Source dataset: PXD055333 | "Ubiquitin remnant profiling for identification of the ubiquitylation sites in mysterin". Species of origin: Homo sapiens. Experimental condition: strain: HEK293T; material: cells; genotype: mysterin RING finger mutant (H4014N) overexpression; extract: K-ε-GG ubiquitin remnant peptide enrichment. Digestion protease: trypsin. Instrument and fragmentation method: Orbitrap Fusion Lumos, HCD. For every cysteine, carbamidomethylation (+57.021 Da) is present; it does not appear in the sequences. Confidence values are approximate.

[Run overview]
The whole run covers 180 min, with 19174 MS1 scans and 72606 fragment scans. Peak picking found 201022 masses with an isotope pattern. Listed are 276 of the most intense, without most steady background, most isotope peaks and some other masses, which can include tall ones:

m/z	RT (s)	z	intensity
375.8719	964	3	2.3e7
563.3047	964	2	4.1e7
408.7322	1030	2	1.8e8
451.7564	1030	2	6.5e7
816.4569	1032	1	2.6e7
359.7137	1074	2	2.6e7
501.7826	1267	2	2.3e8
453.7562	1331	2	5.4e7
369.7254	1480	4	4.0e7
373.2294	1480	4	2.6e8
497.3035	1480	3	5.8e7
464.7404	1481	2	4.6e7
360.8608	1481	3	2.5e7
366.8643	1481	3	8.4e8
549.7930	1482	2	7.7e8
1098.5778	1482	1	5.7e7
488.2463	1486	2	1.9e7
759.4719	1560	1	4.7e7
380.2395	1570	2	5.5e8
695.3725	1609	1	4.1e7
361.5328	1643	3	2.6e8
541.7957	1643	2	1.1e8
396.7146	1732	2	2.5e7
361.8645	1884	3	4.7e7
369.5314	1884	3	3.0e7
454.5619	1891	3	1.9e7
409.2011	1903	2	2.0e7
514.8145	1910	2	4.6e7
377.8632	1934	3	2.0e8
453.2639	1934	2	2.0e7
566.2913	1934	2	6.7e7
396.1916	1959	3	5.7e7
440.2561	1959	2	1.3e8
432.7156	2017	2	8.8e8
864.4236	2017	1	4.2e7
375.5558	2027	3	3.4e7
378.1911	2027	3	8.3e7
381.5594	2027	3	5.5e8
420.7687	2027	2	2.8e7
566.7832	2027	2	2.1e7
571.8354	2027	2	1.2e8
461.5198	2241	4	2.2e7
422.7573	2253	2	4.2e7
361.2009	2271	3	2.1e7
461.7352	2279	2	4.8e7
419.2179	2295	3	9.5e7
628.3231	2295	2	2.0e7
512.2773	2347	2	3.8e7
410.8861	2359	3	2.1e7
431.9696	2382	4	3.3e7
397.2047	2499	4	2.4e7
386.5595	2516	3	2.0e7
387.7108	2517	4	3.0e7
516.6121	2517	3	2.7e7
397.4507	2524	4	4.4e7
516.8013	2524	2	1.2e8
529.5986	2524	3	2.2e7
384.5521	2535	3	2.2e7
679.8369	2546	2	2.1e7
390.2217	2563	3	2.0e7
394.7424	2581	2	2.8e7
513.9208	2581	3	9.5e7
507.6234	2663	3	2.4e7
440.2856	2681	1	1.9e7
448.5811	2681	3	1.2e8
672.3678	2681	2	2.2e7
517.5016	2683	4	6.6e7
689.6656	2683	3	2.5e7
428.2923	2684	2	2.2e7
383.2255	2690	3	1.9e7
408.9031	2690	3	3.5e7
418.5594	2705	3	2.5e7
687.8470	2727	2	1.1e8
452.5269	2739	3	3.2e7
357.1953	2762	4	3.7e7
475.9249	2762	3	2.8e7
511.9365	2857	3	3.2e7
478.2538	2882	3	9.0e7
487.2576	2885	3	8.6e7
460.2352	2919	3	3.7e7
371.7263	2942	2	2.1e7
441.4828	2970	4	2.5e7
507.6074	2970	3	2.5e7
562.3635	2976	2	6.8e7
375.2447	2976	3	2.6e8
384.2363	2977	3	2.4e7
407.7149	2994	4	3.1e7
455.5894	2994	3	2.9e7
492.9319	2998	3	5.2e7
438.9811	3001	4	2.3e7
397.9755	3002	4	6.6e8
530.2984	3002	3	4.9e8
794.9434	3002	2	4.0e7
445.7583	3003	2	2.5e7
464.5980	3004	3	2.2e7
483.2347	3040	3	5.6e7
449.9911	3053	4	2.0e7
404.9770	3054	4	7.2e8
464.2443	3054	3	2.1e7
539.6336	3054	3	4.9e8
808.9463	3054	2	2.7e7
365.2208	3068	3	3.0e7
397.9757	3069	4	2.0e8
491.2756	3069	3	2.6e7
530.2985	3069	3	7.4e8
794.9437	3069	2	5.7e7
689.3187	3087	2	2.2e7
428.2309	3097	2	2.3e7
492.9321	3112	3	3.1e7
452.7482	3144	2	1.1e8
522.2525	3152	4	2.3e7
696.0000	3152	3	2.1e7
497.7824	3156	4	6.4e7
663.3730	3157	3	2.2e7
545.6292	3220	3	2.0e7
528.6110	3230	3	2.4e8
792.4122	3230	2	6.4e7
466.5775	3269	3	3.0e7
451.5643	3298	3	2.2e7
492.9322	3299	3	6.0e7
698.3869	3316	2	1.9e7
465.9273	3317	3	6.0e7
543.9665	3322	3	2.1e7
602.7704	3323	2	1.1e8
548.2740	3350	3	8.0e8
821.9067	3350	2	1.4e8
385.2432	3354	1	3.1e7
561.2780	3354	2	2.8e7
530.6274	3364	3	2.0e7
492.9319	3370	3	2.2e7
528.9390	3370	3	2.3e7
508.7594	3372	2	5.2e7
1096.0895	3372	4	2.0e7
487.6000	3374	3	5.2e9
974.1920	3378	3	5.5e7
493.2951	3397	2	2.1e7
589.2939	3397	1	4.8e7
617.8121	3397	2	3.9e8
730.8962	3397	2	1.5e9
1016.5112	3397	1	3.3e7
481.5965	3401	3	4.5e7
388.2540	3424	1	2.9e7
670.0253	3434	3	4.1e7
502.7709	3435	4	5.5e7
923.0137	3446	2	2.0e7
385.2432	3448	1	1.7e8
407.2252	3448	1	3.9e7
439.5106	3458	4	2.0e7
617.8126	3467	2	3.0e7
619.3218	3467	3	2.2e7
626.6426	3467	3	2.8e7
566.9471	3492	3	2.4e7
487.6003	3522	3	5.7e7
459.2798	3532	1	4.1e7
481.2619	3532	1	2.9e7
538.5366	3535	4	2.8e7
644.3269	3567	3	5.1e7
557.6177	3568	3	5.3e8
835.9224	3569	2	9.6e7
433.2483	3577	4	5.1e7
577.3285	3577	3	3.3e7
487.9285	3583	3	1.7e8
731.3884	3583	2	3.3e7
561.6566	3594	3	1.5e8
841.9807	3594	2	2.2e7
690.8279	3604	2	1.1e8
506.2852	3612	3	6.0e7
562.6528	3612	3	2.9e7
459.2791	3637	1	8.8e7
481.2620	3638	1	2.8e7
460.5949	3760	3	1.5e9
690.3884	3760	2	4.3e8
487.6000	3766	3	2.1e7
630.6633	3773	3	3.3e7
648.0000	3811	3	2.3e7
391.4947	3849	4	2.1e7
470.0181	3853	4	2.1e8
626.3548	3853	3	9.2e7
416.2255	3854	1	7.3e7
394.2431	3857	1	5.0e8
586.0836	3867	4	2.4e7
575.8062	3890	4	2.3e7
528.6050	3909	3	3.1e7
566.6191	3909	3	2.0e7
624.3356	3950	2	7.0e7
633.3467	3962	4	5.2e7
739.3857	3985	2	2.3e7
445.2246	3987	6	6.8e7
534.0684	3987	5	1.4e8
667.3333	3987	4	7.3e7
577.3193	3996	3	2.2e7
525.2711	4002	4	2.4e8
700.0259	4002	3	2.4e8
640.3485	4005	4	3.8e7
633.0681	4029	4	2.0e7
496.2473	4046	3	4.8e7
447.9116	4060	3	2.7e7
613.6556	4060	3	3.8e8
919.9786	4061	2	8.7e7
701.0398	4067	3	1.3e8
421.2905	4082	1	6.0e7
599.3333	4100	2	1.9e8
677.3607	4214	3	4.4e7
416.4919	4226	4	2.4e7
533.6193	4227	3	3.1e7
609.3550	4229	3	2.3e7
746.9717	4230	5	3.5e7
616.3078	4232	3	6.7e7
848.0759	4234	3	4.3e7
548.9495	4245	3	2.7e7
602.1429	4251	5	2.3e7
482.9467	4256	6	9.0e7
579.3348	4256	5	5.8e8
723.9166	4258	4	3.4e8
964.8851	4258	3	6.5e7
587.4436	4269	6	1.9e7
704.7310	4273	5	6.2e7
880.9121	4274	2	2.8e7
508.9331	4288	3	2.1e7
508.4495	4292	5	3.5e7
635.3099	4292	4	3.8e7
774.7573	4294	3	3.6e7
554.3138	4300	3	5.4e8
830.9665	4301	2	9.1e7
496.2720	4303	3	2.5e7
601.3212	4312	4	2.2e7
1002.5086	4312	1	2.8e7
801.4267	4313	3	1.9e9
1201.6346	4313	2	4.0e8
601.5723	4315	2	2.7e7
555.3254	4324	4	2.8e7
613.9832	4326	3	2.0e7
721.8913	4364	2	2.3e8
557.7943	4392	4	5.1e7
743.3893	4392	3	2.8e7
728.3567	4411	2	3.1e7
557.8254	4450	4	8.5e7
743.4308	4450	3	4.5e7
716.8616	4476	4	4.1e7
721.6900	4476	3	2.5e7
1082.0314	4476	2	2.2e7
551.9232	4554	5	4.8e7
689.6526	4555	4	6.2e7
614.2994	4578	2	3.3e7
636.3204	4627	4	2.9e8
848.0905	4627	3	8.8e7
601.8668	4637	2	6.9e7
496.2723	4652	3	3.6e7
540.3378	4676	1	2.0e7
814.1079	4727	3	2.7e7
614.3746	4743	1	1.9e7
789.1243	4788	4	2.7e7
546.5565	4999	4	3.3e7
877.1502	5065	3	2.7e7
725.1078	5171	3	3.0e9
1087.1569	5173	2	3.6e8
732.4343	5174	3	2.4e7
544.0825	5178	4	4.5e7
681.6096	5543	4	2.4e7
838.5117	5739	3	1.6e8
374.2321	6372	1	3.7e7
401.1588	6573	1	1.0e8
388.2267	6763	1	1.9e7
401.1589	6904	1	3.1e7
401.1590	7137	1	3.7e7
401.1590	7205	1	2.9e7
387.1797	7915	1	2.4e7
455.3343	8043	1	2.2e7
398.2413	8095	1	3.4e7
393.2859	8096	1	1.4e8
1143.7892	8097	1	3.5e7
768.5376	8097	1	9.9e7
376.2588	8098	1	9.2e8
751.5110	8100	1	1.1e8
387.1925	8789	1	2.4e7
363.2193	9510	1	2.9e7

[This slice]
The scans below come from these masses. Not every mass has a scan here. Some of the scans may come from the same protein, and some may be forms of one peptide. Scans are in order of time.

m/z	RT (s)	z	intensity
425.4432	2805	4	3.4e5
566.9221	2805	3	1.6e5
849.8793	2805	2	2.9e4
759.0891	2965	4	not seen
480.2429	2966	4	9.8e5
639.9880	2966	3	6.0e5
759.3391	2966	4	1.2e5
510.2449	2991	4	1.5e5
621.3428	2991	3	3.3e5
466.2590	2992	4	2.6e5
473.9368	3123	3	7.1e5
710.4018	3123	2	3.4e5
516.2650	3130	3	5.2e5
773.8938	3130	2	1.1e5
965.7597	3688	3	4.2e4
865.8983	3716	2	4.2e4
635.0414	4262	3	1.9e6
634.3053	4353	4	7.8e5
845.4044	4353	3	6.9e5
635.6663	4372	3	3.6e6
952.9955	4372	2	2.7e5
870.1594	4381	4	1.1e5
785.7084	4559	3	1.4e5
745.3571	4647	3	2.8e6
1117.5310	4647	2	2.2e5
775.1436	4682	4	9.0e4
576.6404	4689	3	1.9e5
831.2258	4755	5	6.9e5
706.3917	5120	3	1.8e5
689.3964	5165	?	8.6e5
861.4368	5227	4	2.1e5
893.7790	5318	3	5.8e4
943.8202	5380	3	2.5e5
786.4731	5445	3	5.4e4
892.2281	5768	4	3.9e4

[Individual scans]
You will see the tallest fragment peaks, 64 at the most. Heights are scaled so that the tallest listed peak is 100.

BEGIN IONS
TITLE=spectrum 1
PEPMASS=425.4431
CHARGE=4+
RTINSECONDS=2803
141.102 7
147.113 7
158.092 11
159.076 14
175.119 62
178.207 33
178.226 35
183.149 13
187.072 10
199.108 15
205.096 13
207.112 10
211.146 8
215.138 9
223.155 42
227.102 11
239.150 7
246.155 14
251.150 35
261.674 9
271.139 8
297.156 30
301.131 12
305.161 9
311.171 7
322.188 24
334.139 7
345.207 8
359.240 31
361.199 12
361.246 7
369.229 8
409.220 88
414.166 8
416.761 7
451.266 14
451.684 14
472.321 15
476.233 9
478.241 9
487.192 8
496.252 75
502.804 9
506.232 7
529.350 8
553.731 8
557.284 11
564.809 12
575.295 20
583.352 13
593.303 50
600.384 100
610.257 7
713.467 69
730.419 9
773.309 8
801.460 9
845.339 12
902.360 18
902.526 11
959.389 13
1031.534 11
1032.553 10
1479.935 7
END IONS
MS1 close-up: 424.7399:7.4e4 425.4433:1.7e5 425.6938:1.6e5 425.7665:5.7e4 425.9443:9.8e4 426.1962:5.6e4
Assignments: y1-NH3 = 158.092 | y1 = 175.119 | b2 = 205.096 | y5 2+ = 297.156 | y2-NH3 = 305.161 | y2 = 322.188 | b3 = 334.139 | y3 = 409.220 | y4-H2O = 478.241 | internal-GEYH = 487.192 | y4 = 496.252 | b8 2+ = 553.731 | y5-H2O = 575.295 | y5 = 593.303 | internal-HK(+114.04)DD = 610.257
Peptide matches:
  FGEYHK(+114.04)DDPSSFR (0.99)

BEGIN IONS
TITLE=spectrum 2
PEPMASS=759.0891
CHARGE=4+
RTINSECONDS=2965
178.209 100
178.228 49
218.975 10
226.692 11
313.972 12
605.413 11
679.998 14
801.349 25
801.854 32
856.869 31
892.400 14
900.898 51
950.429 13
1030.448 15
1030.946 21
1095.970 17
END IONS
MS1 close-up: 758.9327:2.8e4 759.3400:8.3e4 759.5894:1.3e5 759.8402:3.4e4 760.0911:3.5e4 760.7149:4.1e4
Assignments: y15 2+ = 801.349 | y15 2+ isotope = 801.854 | y16-NH3 2+ = 856.869 | y17 2+ = 900.898 | y18 2+ = 950.429 | y19 2+ = 1030.448 | y19 2+ isotope = 1030.946 | y20 2+ = 1095.970
Peptide matches:
  MNK(+114.04)AGQVMCVAQGSGHTHSVGTVCCSR (0.60)

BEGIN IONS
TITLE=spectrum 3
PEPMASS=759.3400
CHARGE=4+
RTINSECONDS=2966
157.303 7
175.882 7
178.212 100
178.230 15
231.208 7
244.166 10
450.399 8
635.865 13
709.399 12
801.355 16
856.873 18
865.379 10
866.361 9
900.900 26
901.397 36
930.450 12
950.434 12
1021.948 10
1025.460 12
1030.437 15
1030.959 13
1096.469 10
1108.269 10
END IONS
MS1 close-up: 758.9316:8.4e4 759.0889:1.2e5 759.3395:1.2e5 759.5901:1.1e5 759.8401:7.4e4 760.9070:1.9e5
Assignments: y15 2+ = 801.355 | y16-NH3 2+ = 856.873 | y16 2+ = 865.379 | y17 2+ = 900.900 | y17 2+ isotope = 901.397 | y18 2+ = 950.434 | y19-NH3 2+ = 1021.948 | y9 = 1025.460 | y19 2+ = 1030.437
Peptide matches:
  MNK(+114.04)AGQVMCVAQGSGHTHSVGTVCCSR isolated at M+1 (0.60)

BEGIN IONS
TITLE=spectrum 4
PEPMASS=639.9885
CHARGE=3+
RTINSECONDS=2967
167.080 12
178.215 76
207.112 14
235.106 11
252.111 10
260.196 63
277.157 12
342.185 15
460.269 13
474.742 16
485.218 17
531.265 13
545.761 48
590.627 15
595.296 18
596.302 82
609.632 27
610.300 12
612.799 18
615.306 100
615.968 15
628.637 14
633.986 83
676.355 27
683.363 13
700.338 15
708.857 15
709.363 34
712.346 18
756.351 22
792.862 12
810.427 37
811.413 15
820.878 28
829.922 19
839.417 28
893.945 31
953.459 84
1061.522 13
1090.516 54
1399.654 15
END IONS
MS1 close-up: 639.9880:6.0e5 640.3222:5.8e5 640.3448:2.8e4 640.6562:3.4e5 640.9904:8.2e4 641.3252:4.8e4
Assignments: internal-HN = 252.111 | y2 = 260.196 | y4 = 460.269 | b7-NH3 2+ = 474.742 | b3-NH3 = 485.218 | b8-H2O 2+ = 531.265 | y9 2+ = 545.761 | y10 2+ = 595.296 | b9-H2O 2+ = 612.799 | parent-H2O 3+ = 633.986 | y6 = 676.355 | y12-NH3 2+ = 700.338 | y12 2+ = 708.857 | b5-NH3 = 712.346 | b12-H2O 2+ = 756.351 | b6-H2O = 810.427 | b6-NH3 = 811.413 | b13-H2O 2+ = 820.878 | y13 2+ = 829.922 | y7 = 839.417 | y8 = 953.459 | b8-H2O = 1061.522 | y9 = 1090.516
Peptide matches:
  QMK(+114.04)NIVHNYSEAEIK (0.99)

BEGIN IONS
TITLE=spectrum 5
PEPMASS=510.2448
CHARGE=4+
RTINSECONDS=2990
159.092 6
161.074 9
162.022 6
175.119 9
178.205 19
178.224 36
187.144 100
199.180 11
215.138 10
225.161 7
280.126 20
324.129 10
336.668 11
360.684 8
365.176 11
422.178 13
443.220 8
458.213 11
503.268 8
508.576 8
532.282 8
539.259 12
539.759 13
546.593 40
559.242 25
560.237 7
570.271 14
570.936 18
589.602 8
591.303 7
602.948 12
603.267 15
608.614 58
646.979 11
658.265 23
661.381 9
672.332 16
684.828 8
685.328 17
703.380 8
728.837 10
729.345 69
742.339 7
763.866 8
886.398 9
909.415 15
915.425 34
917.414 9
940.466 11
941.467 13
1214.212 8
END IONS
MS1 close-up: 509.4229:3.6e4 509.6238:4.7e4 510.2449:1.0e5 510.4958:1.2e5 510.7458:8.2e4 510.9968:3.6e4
Assignments: immonium W = 159.092 | y1 = 175.119 | a2 = 187.144 | b2 = 215.138 | y4 2+ = 280.126 | internal-DAH = 324.129 | y5 2+ = 336.668 | y6 2+ = 365.176 | y3 = 422.178 | y7 2+ = 458.213 | y12 3+ = 546.593 | y4 = 559.242 | y13 3+ = 570.271 | y14 3+ = 608.614 | y5 = 672.332 | y6 = 729.345 | y11-NH3 2+ = 742.339 | y7 = 915.425
Peptide matches:
  TLDAHEDK(+114.04)VWGLHCSR (0.99)

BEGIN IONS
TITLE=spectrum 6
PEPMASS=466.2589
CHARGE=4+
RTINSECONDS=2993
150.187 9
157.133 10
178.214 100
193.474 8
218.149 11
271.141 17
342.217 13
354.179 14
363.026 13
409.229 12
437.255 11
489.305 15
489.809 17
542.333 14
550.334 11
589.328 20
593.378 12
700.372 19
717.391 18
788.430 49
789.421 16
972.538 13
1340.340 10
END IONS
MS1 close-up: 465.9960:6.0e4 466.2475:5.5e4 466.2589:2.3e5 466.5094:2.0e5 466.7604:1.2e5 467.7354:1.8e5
Assignments: y2 = 218.149 | b2 = 342.217 | b4 = 542.333 | y4 = 589.328 | y5-NH3 = 700.372 | y5 = 717.391 | y6 = 788.430 | y8 = 972.538
Peptide matches:
  VK(+114.04)VTFNSALAQK(+114.04)EAK (0.85)

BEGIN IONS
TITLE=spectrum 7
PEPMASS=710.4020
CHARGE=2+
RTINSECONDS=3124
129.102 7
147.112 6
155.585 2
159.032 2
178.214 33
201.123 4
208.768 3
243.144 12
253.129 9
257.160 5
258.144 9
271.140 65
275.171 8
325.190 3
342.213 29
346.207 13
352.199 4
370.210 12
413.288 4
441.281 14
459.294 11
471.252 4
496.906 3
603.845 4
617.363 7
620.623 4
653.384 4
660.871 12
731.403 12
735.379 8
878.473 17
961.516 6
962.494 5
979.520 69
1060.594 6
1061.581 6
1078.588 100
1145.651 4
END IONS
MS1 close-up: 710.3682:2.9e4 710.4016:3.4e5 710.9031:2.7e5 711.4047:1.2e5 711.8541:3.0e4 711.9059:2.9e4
Compared with scan 6, the neutral mass is about 442.22 Da lighter. Shared peaks include scan 6's b2. Moved by the same mass: scan 6's y4 to 147.112 (y1 here), y5 to 275.171 (y2 here), y6 to 346.207 (y3 here).
Assignments: y1-H2O = 129.102 | y1 = 147.112 | internal-VT = 201.123 | y2-H2O = 257.160 | y2-NH3 = 258.144 | y2 = 275.171 | b2-NH3 = 325.190 | b2 = 342.213 | y3 = 346.207 | a3 = 413.288 | b3 = 441.281 | y4 = 459.294 | y6 = 617.363 | y11 2+ = 660.871 | y7 = 731.403 | y8 = 878.473 | b8 = 961.516 | y9-NH3 = 962.494 | y9 = 979.520 | y10-H2O = 1060.594 | y10 = 1078.588
Peptide matches:
  VK(+114.04)VTFNSALAQK (0.99)

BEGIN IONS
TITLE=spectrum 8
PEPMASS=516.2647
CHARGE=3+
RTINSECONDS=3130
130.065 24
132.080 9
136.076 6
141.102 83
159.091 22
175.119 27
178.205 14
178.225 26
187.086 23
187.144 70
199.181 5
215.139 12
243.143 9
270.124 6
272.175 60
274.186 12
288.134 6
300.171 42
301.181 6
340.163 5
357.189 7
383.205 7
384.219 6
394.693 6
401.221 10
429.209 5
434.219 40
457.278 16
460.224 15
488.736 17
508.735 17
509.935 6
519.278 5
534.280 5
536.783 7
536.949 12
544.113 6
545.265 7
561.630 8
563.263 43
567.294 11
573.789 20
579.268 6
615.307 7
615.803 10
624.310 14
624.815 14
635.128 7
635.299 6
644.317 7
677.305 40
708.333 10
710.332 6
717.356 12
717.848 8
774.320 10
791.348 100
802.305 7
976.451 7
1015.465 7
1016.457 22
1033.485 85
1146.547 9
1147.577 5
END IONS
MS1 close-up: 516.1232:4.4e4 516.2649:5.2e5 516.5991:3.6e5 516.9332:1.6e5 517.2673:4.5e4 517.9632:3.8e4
Assignments: immonium W = 159.091 | y1 = 175.119 | internal-TI-CO = 187.144 | internal-TI = 215.139 | internal-WT-H2O = 270.124 | a2 = 272.175 | y2 = 274.186 | internal-WT = 288.134 | b2 = 300.171 | internal-K(+114.04)N = 357.189 | b3-H2O = 383.205 | b3 = 401.221 | y3 = 434.219 | internal-TIK(+114.04) = 457.278 | y7-NH3 2+ = 508.735 | y4 = 563.263 | y8 2+ = 573.789 | y9-H2O 2+ = 615.307 | y9-NH3 2+ = 615.803 | y9 2+ = 624.310 | y9 2+ isotope = 624.815 | y5 = 677.305 | y10-H2O 2+ = 708.333 | y10 2+ = 717.356 | y6-NH3 = 774.320 | y6 = 791.348 | y7-H2O = 1015.465 | y7-NH3 = 1016.457 | y7 = 1033.485
Peptide matches:
  LWTIK(+114.04)NNECVR (0.99)

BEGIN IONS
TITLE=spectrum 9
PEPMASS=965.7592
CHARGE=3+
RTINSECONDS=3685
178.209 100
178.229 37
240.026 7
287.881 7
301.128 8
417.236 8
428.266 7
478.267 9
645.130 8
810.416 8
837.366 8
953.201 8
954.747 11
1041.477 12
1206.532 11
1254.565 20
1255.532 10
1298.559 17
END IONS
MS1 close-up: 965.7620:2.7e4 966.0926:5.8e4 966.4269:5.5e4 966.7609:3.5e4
Assignments: b2 = 301.128 | y4 = 478.267 | y18 2+ = 1041.477 | y22 2+ = 1254.565
Peptide matches:
  WNSPAEEGSSDCEVFSK(+114.04)NHAAPFSK (0.60)

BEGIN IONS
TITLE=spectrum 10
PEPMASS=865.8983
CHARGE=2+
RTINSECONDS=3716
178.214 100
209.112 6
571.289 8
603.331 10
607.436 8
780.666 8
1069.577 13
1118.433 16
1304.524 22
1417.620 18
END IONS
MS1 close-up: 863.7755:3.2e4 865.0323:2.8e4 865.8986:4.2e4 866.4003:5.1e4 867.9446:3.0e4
Assignments: y8 = 1118.433 | y9 = 1304.524 | y10 = 1417.620
Peptide matches:
  AK(+114.04)LWACNFCYQR (0.90)

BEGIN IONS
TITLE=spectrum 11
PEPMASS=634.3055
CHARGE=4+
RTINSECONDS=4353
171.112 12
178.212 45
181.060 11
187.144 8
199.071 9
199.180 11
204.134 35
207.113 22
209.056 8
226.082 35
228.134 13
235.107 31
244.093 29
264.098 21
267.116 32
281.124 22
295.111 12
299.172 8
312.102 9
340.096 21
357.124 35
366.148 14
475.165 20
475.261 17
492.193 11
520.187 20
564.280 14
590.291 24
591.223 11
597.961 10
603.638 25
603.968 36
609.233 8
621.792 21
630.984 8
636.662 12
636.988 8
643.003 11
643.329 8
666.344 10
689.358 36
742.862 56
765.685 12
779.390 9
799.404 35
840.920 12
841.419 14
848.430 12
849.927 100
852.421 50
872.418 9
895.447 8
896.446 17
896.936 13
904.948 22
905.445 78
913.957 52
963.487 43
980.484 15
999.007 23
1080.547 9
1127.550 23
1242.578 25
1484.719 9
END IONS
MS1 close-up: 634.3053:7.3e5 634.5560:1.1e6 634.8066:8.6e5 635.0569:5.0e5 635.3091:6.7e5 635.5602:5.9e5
Assignments: internal-AV = 171.112 | y2 = 204.134 | internal-YA-CO = 207.113 | b2-H2O = 226.082 | internal-VQ = 228.134 | internal-YA = 235.107 | b2 = 244.093 | internal-MY-CO = 267.116 | internal-MY = 295.111 | internal-AVQ = 299.172 | b3-H2O = 357.124 | internal-MYA = 366.148 | y4 = 475.261 | b4-H2O = 520.187 | y9 2+ = 564.280 | y5 = 590.291 | b5-H2O = 591.223 | b5 = 609.233 | y10 2+ = 621.792 | y16 3+ = 666.344 | y6 = 689.358 | y11 2+ = 742.862 | y12 2+ = 799.404 | y13-H2O 2+ = 840.920 | y13-NH3 2+ = 841.419 | y13 2+ = 849.927 | y7 = 852.421 | y14-H2O 2+ = 904.948 | y14-NH3 2+ = 905.445 | y14 2+ = 913.957 | y15 2+ = 963.487 | y8 = 980.484 | y16 2+ = 999.007 | y17 2+ = 1080.547 | y9 = 1127.550 | y10 = 1242.578 | y11 = 1484.719
Peptide matches:
  ENMYAVQTLK(+114.04)DFQYVDRDGK (0.99)

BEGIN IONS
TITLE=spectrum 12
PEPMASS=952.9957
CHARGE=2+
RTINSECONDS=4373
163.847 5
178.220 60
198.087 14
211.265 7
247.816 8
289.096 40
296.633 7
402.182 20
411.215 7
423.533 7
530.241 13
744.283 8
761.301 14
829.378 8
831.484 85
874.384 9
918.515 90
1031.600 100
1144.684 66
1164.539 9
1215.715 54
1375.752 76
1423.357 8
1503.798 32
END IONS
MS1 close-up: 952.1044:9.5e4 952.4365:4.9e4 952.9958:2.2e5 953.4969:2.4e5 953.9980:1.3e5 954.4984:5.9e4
Assignments: b3 = 289.096 | b4 = 402.182 | b5 = 530.241 | b7-NH3 = 744.283 | b7 = 761.301 | y6 = 831.484 | b8 = 874.384 | y7 = 918.515 | y8 = 1031.600 | y9 = 1144.684 | y10 = 1215.715 | y11 = 1375.752 | y12 = 1503.798
Peptide matches:
  GCALQCAILSPAFK(+114.04)VR (0.99)

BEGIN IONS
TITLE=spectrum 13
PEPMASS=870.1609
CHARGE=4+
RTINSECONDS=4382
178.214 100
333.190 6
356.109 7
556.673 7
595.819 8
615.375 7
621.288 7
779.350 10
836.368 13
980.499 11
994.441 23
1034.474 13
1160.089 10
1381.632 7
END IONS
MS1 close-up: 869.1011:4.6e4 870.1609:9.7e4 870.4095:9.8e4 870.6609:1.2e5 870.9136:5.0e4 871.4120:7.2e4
Assignments: y2 = 333.190 | y4 = 621.288 | y6 = 779.350 | y7 = 836.368 | y9 = 994.441
Peptide matches:
  ISGAIGPCVSLNSK(+114.04)GPCVSENEIGTGGTCQWK (0.60)

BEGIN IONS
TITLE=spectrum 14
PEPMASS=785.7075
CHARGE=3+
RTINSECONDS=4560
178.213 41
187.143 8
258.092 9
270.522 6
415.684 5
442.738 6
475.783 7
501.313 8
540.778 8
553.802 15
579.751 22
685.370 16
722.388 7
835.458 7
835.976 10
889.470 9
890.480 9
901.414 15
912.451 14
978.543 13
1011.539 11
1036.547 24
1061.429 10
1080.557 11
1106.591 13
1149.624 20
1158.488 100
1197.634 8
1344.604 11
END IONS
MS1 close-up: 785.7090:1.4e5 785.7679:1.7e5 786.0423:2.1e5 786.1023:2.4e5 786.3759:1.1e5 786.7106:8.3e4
Assignments: internal-PC = 258.092 | b9-H2O 2+ = 540.778 | y9 2+ = 579.751 | y7 = 901.414 | b7 = 912.451 | b8 = 1011.539 | y8 = 1061.429 | b9-H2O = 1080.557 | y9 = 1158.488 | b10 = 1197.634 | y11 = 1344.604
Peptide matches:
  K(+114.04)PVVDCVVSVPCFYTDAER (0.90)

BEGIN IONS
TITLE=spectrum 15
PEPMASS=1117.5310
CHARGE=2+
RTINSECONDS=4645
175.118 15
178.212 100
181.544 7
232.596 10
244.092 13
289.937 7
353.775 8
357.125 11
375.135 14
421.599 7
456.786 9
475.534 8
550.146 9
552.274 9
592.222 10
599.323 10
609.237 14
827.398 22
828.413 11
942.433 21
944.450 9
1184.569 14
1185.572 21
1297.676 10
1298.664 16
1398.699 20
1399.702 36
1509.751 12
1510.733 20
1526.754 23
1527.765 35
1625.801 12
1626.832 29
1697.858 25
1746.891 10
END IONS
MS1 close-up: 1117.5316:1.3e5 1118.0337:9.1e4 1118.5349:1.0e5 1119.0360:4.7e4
Relative to scan 11, this peptide measures about 300.15 Da lighter. Recurring here: scan 11's b2 and b5. Shifted by that mass: scan 11's y4 to 175.118 (y1 here), y7 to 552.274 (y4 here), y9 to 827.398 (y6 here), y10 to 942.433 (y7 here), y11 to 1184.569 (y8 here).
Assignments: y1 = 175.118 | b2 = 244.092 | b3-H2O = 357.125 | b3 = 375.135 | y4 = 552.274 | b5 = 609.237 | y6 = 827.398 | y7 = 942.433 | y8 = 1184.569 | y9 = 1297.676 | y10 = 1398.699 | y11-NH3 = 1509.751 | y11 = 1526.754 | y11 isotope = 1527.765 | y12 = 1625.801
Peptide matches:
  ENMYAVQTLK(+114.04)DFQYVDR (0.99)

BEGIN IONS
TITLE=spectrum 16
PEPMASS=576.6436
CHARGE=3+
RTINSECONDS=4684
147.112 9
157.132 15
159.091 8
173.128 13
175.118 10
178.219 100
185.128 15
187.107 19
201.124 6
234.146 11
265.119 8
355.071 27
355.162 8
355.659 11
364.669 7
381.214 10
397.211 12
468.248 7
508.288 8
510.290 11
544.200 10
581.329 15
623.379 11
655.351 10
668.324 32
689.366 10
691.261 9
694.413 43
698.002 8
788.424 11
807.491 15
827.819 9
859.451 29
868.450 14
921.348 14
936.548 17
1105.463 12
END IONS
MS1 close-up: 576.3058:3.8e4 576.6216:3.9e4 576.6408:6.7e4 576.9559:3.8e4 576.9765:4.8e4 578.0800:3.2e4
Assignments: y1 = 147.112 | y3 = 381.214 | y4 = 468.248 | y5 = 581.329 | y6 = 694.413 | y7 = 936.548
Peptide matches:
  QIQQYMK(+114.04)IISSFK (0.99)
Likely co-fragmented peptide: AHM(+15.99)GMFTELAILYSK [z=3] - y2 = 234.146 | y3 = 397.211 | y4 = 510.290 | b5 = 544.200 | y5 = 623.379

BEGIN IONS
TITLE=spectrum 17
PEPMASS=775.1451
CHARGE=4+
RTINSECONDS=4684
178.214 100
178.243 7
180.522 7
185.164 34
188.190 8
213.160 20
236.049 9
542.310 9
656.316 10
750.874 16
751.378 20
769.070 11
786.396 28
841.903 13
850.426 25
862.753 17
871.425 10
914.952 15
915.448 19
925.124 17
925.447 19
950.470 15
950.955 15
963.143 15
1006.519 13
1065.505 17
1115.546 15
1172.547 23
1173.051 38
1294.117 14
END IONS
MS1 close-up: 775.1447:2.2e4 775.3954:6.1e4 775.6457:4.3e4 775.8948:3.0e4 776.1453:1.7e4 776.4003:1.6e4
Assignments: a2 = 185.164 | b2 = 213.160 | internal-LWK(+114.04) = 542.310 | y12 2+ = 750.874 | y12 2+ isotope = 751.378 | y13 2+ = 786.396 | y14-NH3 2+ = 841.903 | y14 2+ = 850.426 | y21 3+ = 862.753 | y15 2+ = 914.952 | y15 2+ isotope = 915.448 | y16 2+ = 950.470 | y18 2+ = 1065.505 | y20 2+ = 1172.547 | y20 2+ isotope = 1173.051
Peptide matches:
  VILWK(+114.04)DVTEAEQAEEQARQEEQVVR (0.90)

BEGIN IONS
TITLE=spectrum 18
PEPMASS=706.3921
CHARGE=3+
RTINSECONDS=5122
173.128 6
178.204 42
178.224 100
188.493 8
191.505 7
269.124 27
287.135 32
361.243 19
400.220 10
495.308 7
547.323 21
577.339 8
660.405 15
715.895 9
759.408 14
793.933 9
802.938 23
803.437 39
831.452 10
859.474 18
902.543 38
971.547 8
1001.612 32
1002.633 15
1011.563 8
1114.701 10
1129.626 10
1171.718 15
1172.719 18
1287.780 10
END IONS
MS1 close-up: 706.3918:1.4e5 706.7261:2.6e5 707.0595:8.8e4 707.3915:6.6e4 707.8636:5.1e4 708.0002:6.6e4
Assignments: b3-H2O = 269.124 | b3 = 287.135 | y3 = 361.243 | b4 = 400.220 | y4 = 547.323 | y5 = 660.405 | y12 2+ = 715.895 | y13 2+ = 759.408 | y14-H2O 2+ = 793.933 | y14 2+ = 802.938 | y14 2+ isotope = 803.437 | y15 2+ = 859.474 | y6 = 902.543 | y7 = 1001.612 | y8 = 1114.701 | y9 = 1171.718 | y9 isotope = 1172.719
Peptide matches:
  GTQLLSSGSDGLVK(+114.04)LWTIK (0.99)

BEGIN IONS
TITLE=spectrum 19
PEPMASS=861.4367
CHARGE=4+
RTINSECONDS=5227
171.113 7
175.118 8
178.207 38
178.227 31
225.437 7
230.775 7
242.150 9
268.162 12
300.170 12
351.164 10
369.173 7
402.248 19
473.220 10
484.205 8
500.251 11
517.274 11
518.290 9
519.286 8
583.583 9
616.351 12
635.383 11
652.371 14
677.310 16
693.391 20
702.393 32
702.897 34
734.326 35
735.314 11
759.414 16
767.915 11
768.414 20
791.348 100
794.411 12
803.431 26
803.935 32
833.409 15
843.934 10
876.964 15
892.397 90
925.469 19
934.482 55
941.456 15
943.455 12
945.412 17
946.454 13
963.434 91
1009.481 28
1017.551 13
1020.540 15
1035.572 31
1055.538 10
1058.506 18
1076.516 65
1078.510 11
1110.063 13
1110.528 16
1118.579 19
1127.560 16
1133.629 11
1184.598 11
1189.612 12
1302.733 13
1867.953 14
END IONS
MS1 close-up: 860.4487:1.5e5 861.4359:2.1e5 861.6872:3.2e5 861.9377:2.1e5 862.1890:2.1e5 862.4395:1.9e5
Assignments: internal-VA = 171.113 | y1 = 175.118 | b2 = 300.170 | y4 = 402.248 | y10-H2O 2+ = 473.220 | y5-NH3 = 500.251 | y5 = 517.274 | b8 2+ = 518.290 | b10 2+ = 616.351 | y6 = 677.310 | b12-H2O 2+ = 693.391 | b12 2+ = 702.393 | b12 2+ isotope = 702.897 | y7 = 734.326 | b13 2+ = 767.915 | y8 = 791.348 | b14 2+ = 803.431 | b14 2+ isotope = 803.935 | b15 2+ = 876.964 | y9 = 892.397 | b16-H2O 2+ = 925.469 | b16 2+ = 934.482 | y10-H2O = 945.412 | y19-NH3 2+ = 946.454 | y10 = 963.434 | b8-H2O = 1017.551 | b8 = 1035.572 | y11-H2O = 1058.506 | y11 = 1076.516 | b20-H2O 2+ = 1118.579 | b20 2+ = 1127.560 | y12 = 1189.612 | b11 = 1302.733 | b16 = 1867.953
Peptide matches:
  LWK(+114.04)AIHTAPVATMAFDPTSTLLATGGCDGAVR (0.99)

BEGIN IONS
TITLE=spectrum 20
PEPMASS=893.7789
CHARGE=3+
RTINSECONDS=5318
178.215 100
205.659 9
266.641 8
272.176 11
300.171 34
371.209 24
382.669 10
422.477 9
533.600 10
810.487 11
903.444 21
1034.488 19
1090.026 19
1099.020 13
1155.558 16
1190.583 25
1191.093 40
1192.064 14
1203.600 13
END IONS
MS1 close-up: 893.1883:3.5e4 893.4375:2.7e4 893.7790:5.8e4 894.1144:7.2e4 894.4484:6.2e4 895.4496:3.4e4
Assignments: a2 = 272.176 | b2 = 300.171 | b3 = 371.209 | y15 2+ = 903.444 | y17 2+ = 1034.488 | y20 2+ = 1190.583 | y20 2+ isotope = 1191.093 | y11 = 1203.600
Peptide matches:
  LWALQDFSCLK(+114.04)TFEGHDASVLK (0.60)

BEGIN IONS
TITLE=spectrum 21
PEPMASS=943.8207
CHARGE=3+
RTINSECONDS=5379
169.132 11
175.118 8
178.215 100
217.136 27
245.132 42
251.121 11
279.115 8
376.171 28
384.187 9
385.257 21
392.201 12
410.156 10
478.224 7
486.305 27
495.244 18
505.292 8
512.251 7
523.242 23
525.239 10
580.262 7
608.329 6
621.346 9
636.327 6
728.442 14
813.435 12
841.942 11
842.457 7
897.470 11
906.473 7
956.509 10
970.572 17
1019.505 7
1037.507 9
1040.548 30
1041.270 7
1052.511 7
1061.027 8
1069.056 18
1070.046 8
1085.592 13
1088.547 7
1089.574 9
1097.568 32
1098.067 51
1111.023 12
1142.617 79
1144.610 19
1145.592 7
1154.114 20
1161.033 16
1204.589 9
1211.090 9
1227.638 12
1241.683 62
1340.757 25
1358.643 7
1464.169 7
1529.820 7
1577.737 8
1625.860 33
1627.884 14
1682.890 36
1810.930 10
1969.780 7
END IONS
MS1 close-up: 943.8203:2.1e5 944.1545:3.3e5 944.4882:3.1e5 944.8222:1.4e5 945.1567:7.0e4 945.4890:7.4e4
Assignments: y1 = 175.118 | a2 = 217.136 | b2 = 245.132 | internal-MF-CO = 251.121 | internal-MF = 279.115 | b3 = 376.171 | internal-TQGP = 384.187 | y3 = 385.257 | internal-MFI = 392.201 | internal-MMF = 410.156 | y4 = 486.305 | a4 = 495.244 | b4 = 523.242 | a5 = 608.329 | y10 2+ = 621.346 | b5 = 636.327 | y5 = 728.442 | y14 2+ = 813.435 | y15 2+ = 841.942 | y16-NH3 2+ = 897.470 | y17 2+ = 956.509 | y7 = 970.572 | b10 = 1019.505 | y19 2+ = 1040.548 | y20 2+ = 1069.056 | y8 = 1085.592 | y21-H2O 2+ = 1088.547 | y21 2+ = 1097.568 | y21 2+ isotope = 1098.067 | y9 = 1142.617 | y22-NH3 2+ = 1145.592 | y22 2+ = 1154.114 | b12 = 1204.589 | y23 2+ = 1227.638 | y10 = 1241.683 | y11 = 1340.757 | b14 = 1358.643 | y14 = 1625.860 | y15 = 1682.890 | y16 = 1810.930
Peptide matches:
  IMMFIGGPATQGPGMVVGDELK(+114.04)TPIR (0.99)

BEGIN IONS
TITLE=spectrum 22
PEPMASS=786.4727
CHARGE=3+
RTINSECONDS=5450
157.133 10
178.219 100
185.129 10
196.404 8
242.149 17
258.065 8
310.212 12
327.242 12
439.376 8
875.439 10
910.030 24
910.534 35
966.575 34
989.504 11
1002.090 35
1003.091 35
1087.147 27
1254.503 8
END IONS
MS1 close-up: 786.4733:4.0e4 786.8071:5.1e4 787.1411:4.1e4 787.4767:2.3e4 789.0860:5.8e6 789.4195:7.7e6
Assignments: a2 = 157.133 | b2 = 185.129 | b3 = 242.149 | y16 2+ = 910.030 | y16 2+ isotope = 910.534 | y17 2+ = 966.575 | y18 2+ = 1002.090 | y20 2+ = 1087.147
Peptide matches:
  ALGLAISLDRPHTVLTVIQAIR (0.60)

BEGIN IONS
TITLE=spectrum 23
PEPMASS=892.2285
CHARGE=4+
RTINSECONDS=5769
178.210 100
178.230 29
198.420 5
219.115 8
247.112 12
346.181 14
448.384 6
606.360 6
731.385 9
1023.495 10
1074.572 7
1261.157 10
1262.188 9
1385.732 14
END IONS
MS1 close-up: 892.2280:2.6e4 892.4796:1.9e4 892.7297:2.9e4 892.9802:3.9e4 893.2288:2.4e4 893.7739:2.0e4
Assignments: a2 = 219.115 | b2 = 247.112 | b3 = 346.181 | y6 = 731.385 | y8 = 1023.495 | y20 2+ = 1261.157
Peptide matches:
  M(+15.99)VVPVAALFTPLK(+114.04)ERPDLPPIQYEPVLCSR (0.60)

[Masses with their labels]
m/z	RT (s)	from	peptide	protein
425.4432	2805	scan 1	FGEYHK(+114.04)DDPSSFR	SEC23A
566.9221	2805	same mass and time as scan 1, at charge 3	FGEYHK(+114.04)DDPSSFR	SEC23A
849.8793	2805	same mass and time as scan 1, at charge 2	FGEYHK(+114.04)DDPSSFR	SEC23A
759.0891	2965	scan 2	MNK(+114.04)AGQVMCVAQGSGHTHSVGTVCCSR (uncertain)	TBL3, if the peptide is right
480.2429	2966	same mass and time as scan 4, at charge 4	QMK(+114.04)NIVHNYSEAEIK	EPN1
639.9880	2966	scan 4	QMK(+114.04)NIVHNYSEAEIK	EPN1
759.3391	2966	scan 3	MNK(+114.04)AGQVMCVAQGSGHTHSVGTVCCSR isolated at M+1 (uncertain)	TBL3, if the peptide is right
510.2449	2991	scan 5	TLDAHEDK(+114.04)VWGLHCSR	TBL3
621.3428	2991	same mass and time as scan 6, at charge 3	VK(+114.04)VTFNSALAQK(+114.04)EAK	ITM2B
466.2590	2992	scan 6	VK(+114.04)VTFNSALAQK(+114.04)EAK	ITM2B
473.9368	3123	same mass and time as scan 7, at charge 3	VK(+114.04)VTFNSALAQK	ITM2B
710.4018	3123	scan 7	VK(+114.04)VTFNSALAQK	ITM2B
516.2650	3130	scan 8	LWTIK(+114.04)NNECVR	TBL3
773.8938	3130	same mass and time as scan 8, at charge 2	LWTIK(+114.04)NNECVR	TBL3
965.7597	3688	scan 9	WNSPAEEGSSDCEVFSK(+114.04)NHAAPFSK (uncertain)	HSPA4, if the peptide is right
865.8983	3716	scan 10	AK(+114.04)LWACNFCYQR	SEC23A
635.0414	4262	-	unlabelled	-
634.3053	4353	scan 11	ENMYAVQTLK(+114.04)DFQYVDRDGK	EPN1
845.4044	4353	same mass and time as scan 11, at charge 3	ENMYAVQTLK(+114.04)DFQYVDRDGK	EPN1
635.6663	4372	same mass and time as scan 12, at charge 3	GCALQCAILSPAFK(+114.04)VR	HSPA4 (or a close relative)
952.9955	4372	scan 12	GCALQCAILSPAFK(+114.04)VR	HSPA4 (or a close relative)
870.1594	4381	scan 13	ISGAIGPCVSLNSK(+114.04)GPCVSENEIGTGGTCQWK (uncertain)	SEC23A, if the peptide is right
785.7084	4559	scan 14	K(+114.04)PVVDCVVSVPCFYTDAER	HSPA4
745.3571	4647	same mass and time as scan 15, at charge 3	ENMYAVQTLK(+114.04)DFQYVDR	EPN1
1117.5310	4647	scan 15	ENMYAVQTLK(+114.04)DFQYVDR	EPN1
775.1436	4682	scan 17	VILWK(+114.04)DVTEAEQAEEQARQEEQVVR	TBL3
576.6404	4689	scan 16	QIQQYMK(+114.04)IISSFK	HSPA4
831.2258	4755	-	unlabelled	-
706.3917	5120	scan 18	GTQLLSSGSDGLVK(+114.04)LWTIK	TBL3
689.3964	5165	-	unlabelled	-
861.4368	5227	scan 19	LWK(+114.04)AIHTAPVATMAFDPTSTLLATGGCDGAVR	TBL3
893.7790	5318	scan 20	LWALQDFSCLK(+114.04)TFEGHDASVLK (uncertain)	TBL3, if the peptide is right
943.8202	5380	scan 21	IMMFIGGPATQGPGMVVGDELK(+114.04)TPIR	SEC23A
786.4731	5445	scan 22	ALGLAISLDRPHTVLTVIQAIR (uncertain)	TBL3, if the peptide is right
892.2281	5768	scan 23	M(+15.99)VVPVAALFTPLK(+114.04)ERPDLPPIQYEPVLCSR (uncertain)	SEC23A, if the peptide is right

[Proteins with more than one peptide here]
- Scans 1, 10 and 21: 3 peptides of Protein transport protein Sec23A (SEC23A, Q15436). These scans cover residues 80-91, 286-311 and 557-569 of its 765 residues. Scans 13 and 23 may belong here too.
- Scans 4, 11 and 15: 3 peptides of Epsin-1 (EPN1, Q9Y6I3). These scans cover residues 9-23 and 98-117 of its 576 residues.
- Scans 5, 8, 17, 18 and 19: 5 peptides of Transducin beta-like protein 3 (TBL3, Q12788). These scans cover residues 103-134, 575-615 and 629-653 of its 808 residues. Scans 2, 3, 20 and 22 may belong here too.
- Scans 6 and 7: 2 peptides of Integral membrane protein 2B (ITM2B, Q9Y287). These scans cover residues 2-16 of its 266 residues.
- Scans 12, 14 and 16: 3 peptides of Heat shock 70 kDa protein 4 (HSPA4, P34932). These scans cover residues 135-153, 375-390 and 705-717 of its 840 residues. 1 of the peptides could also come from a close relative. Scan 9 may belong here too.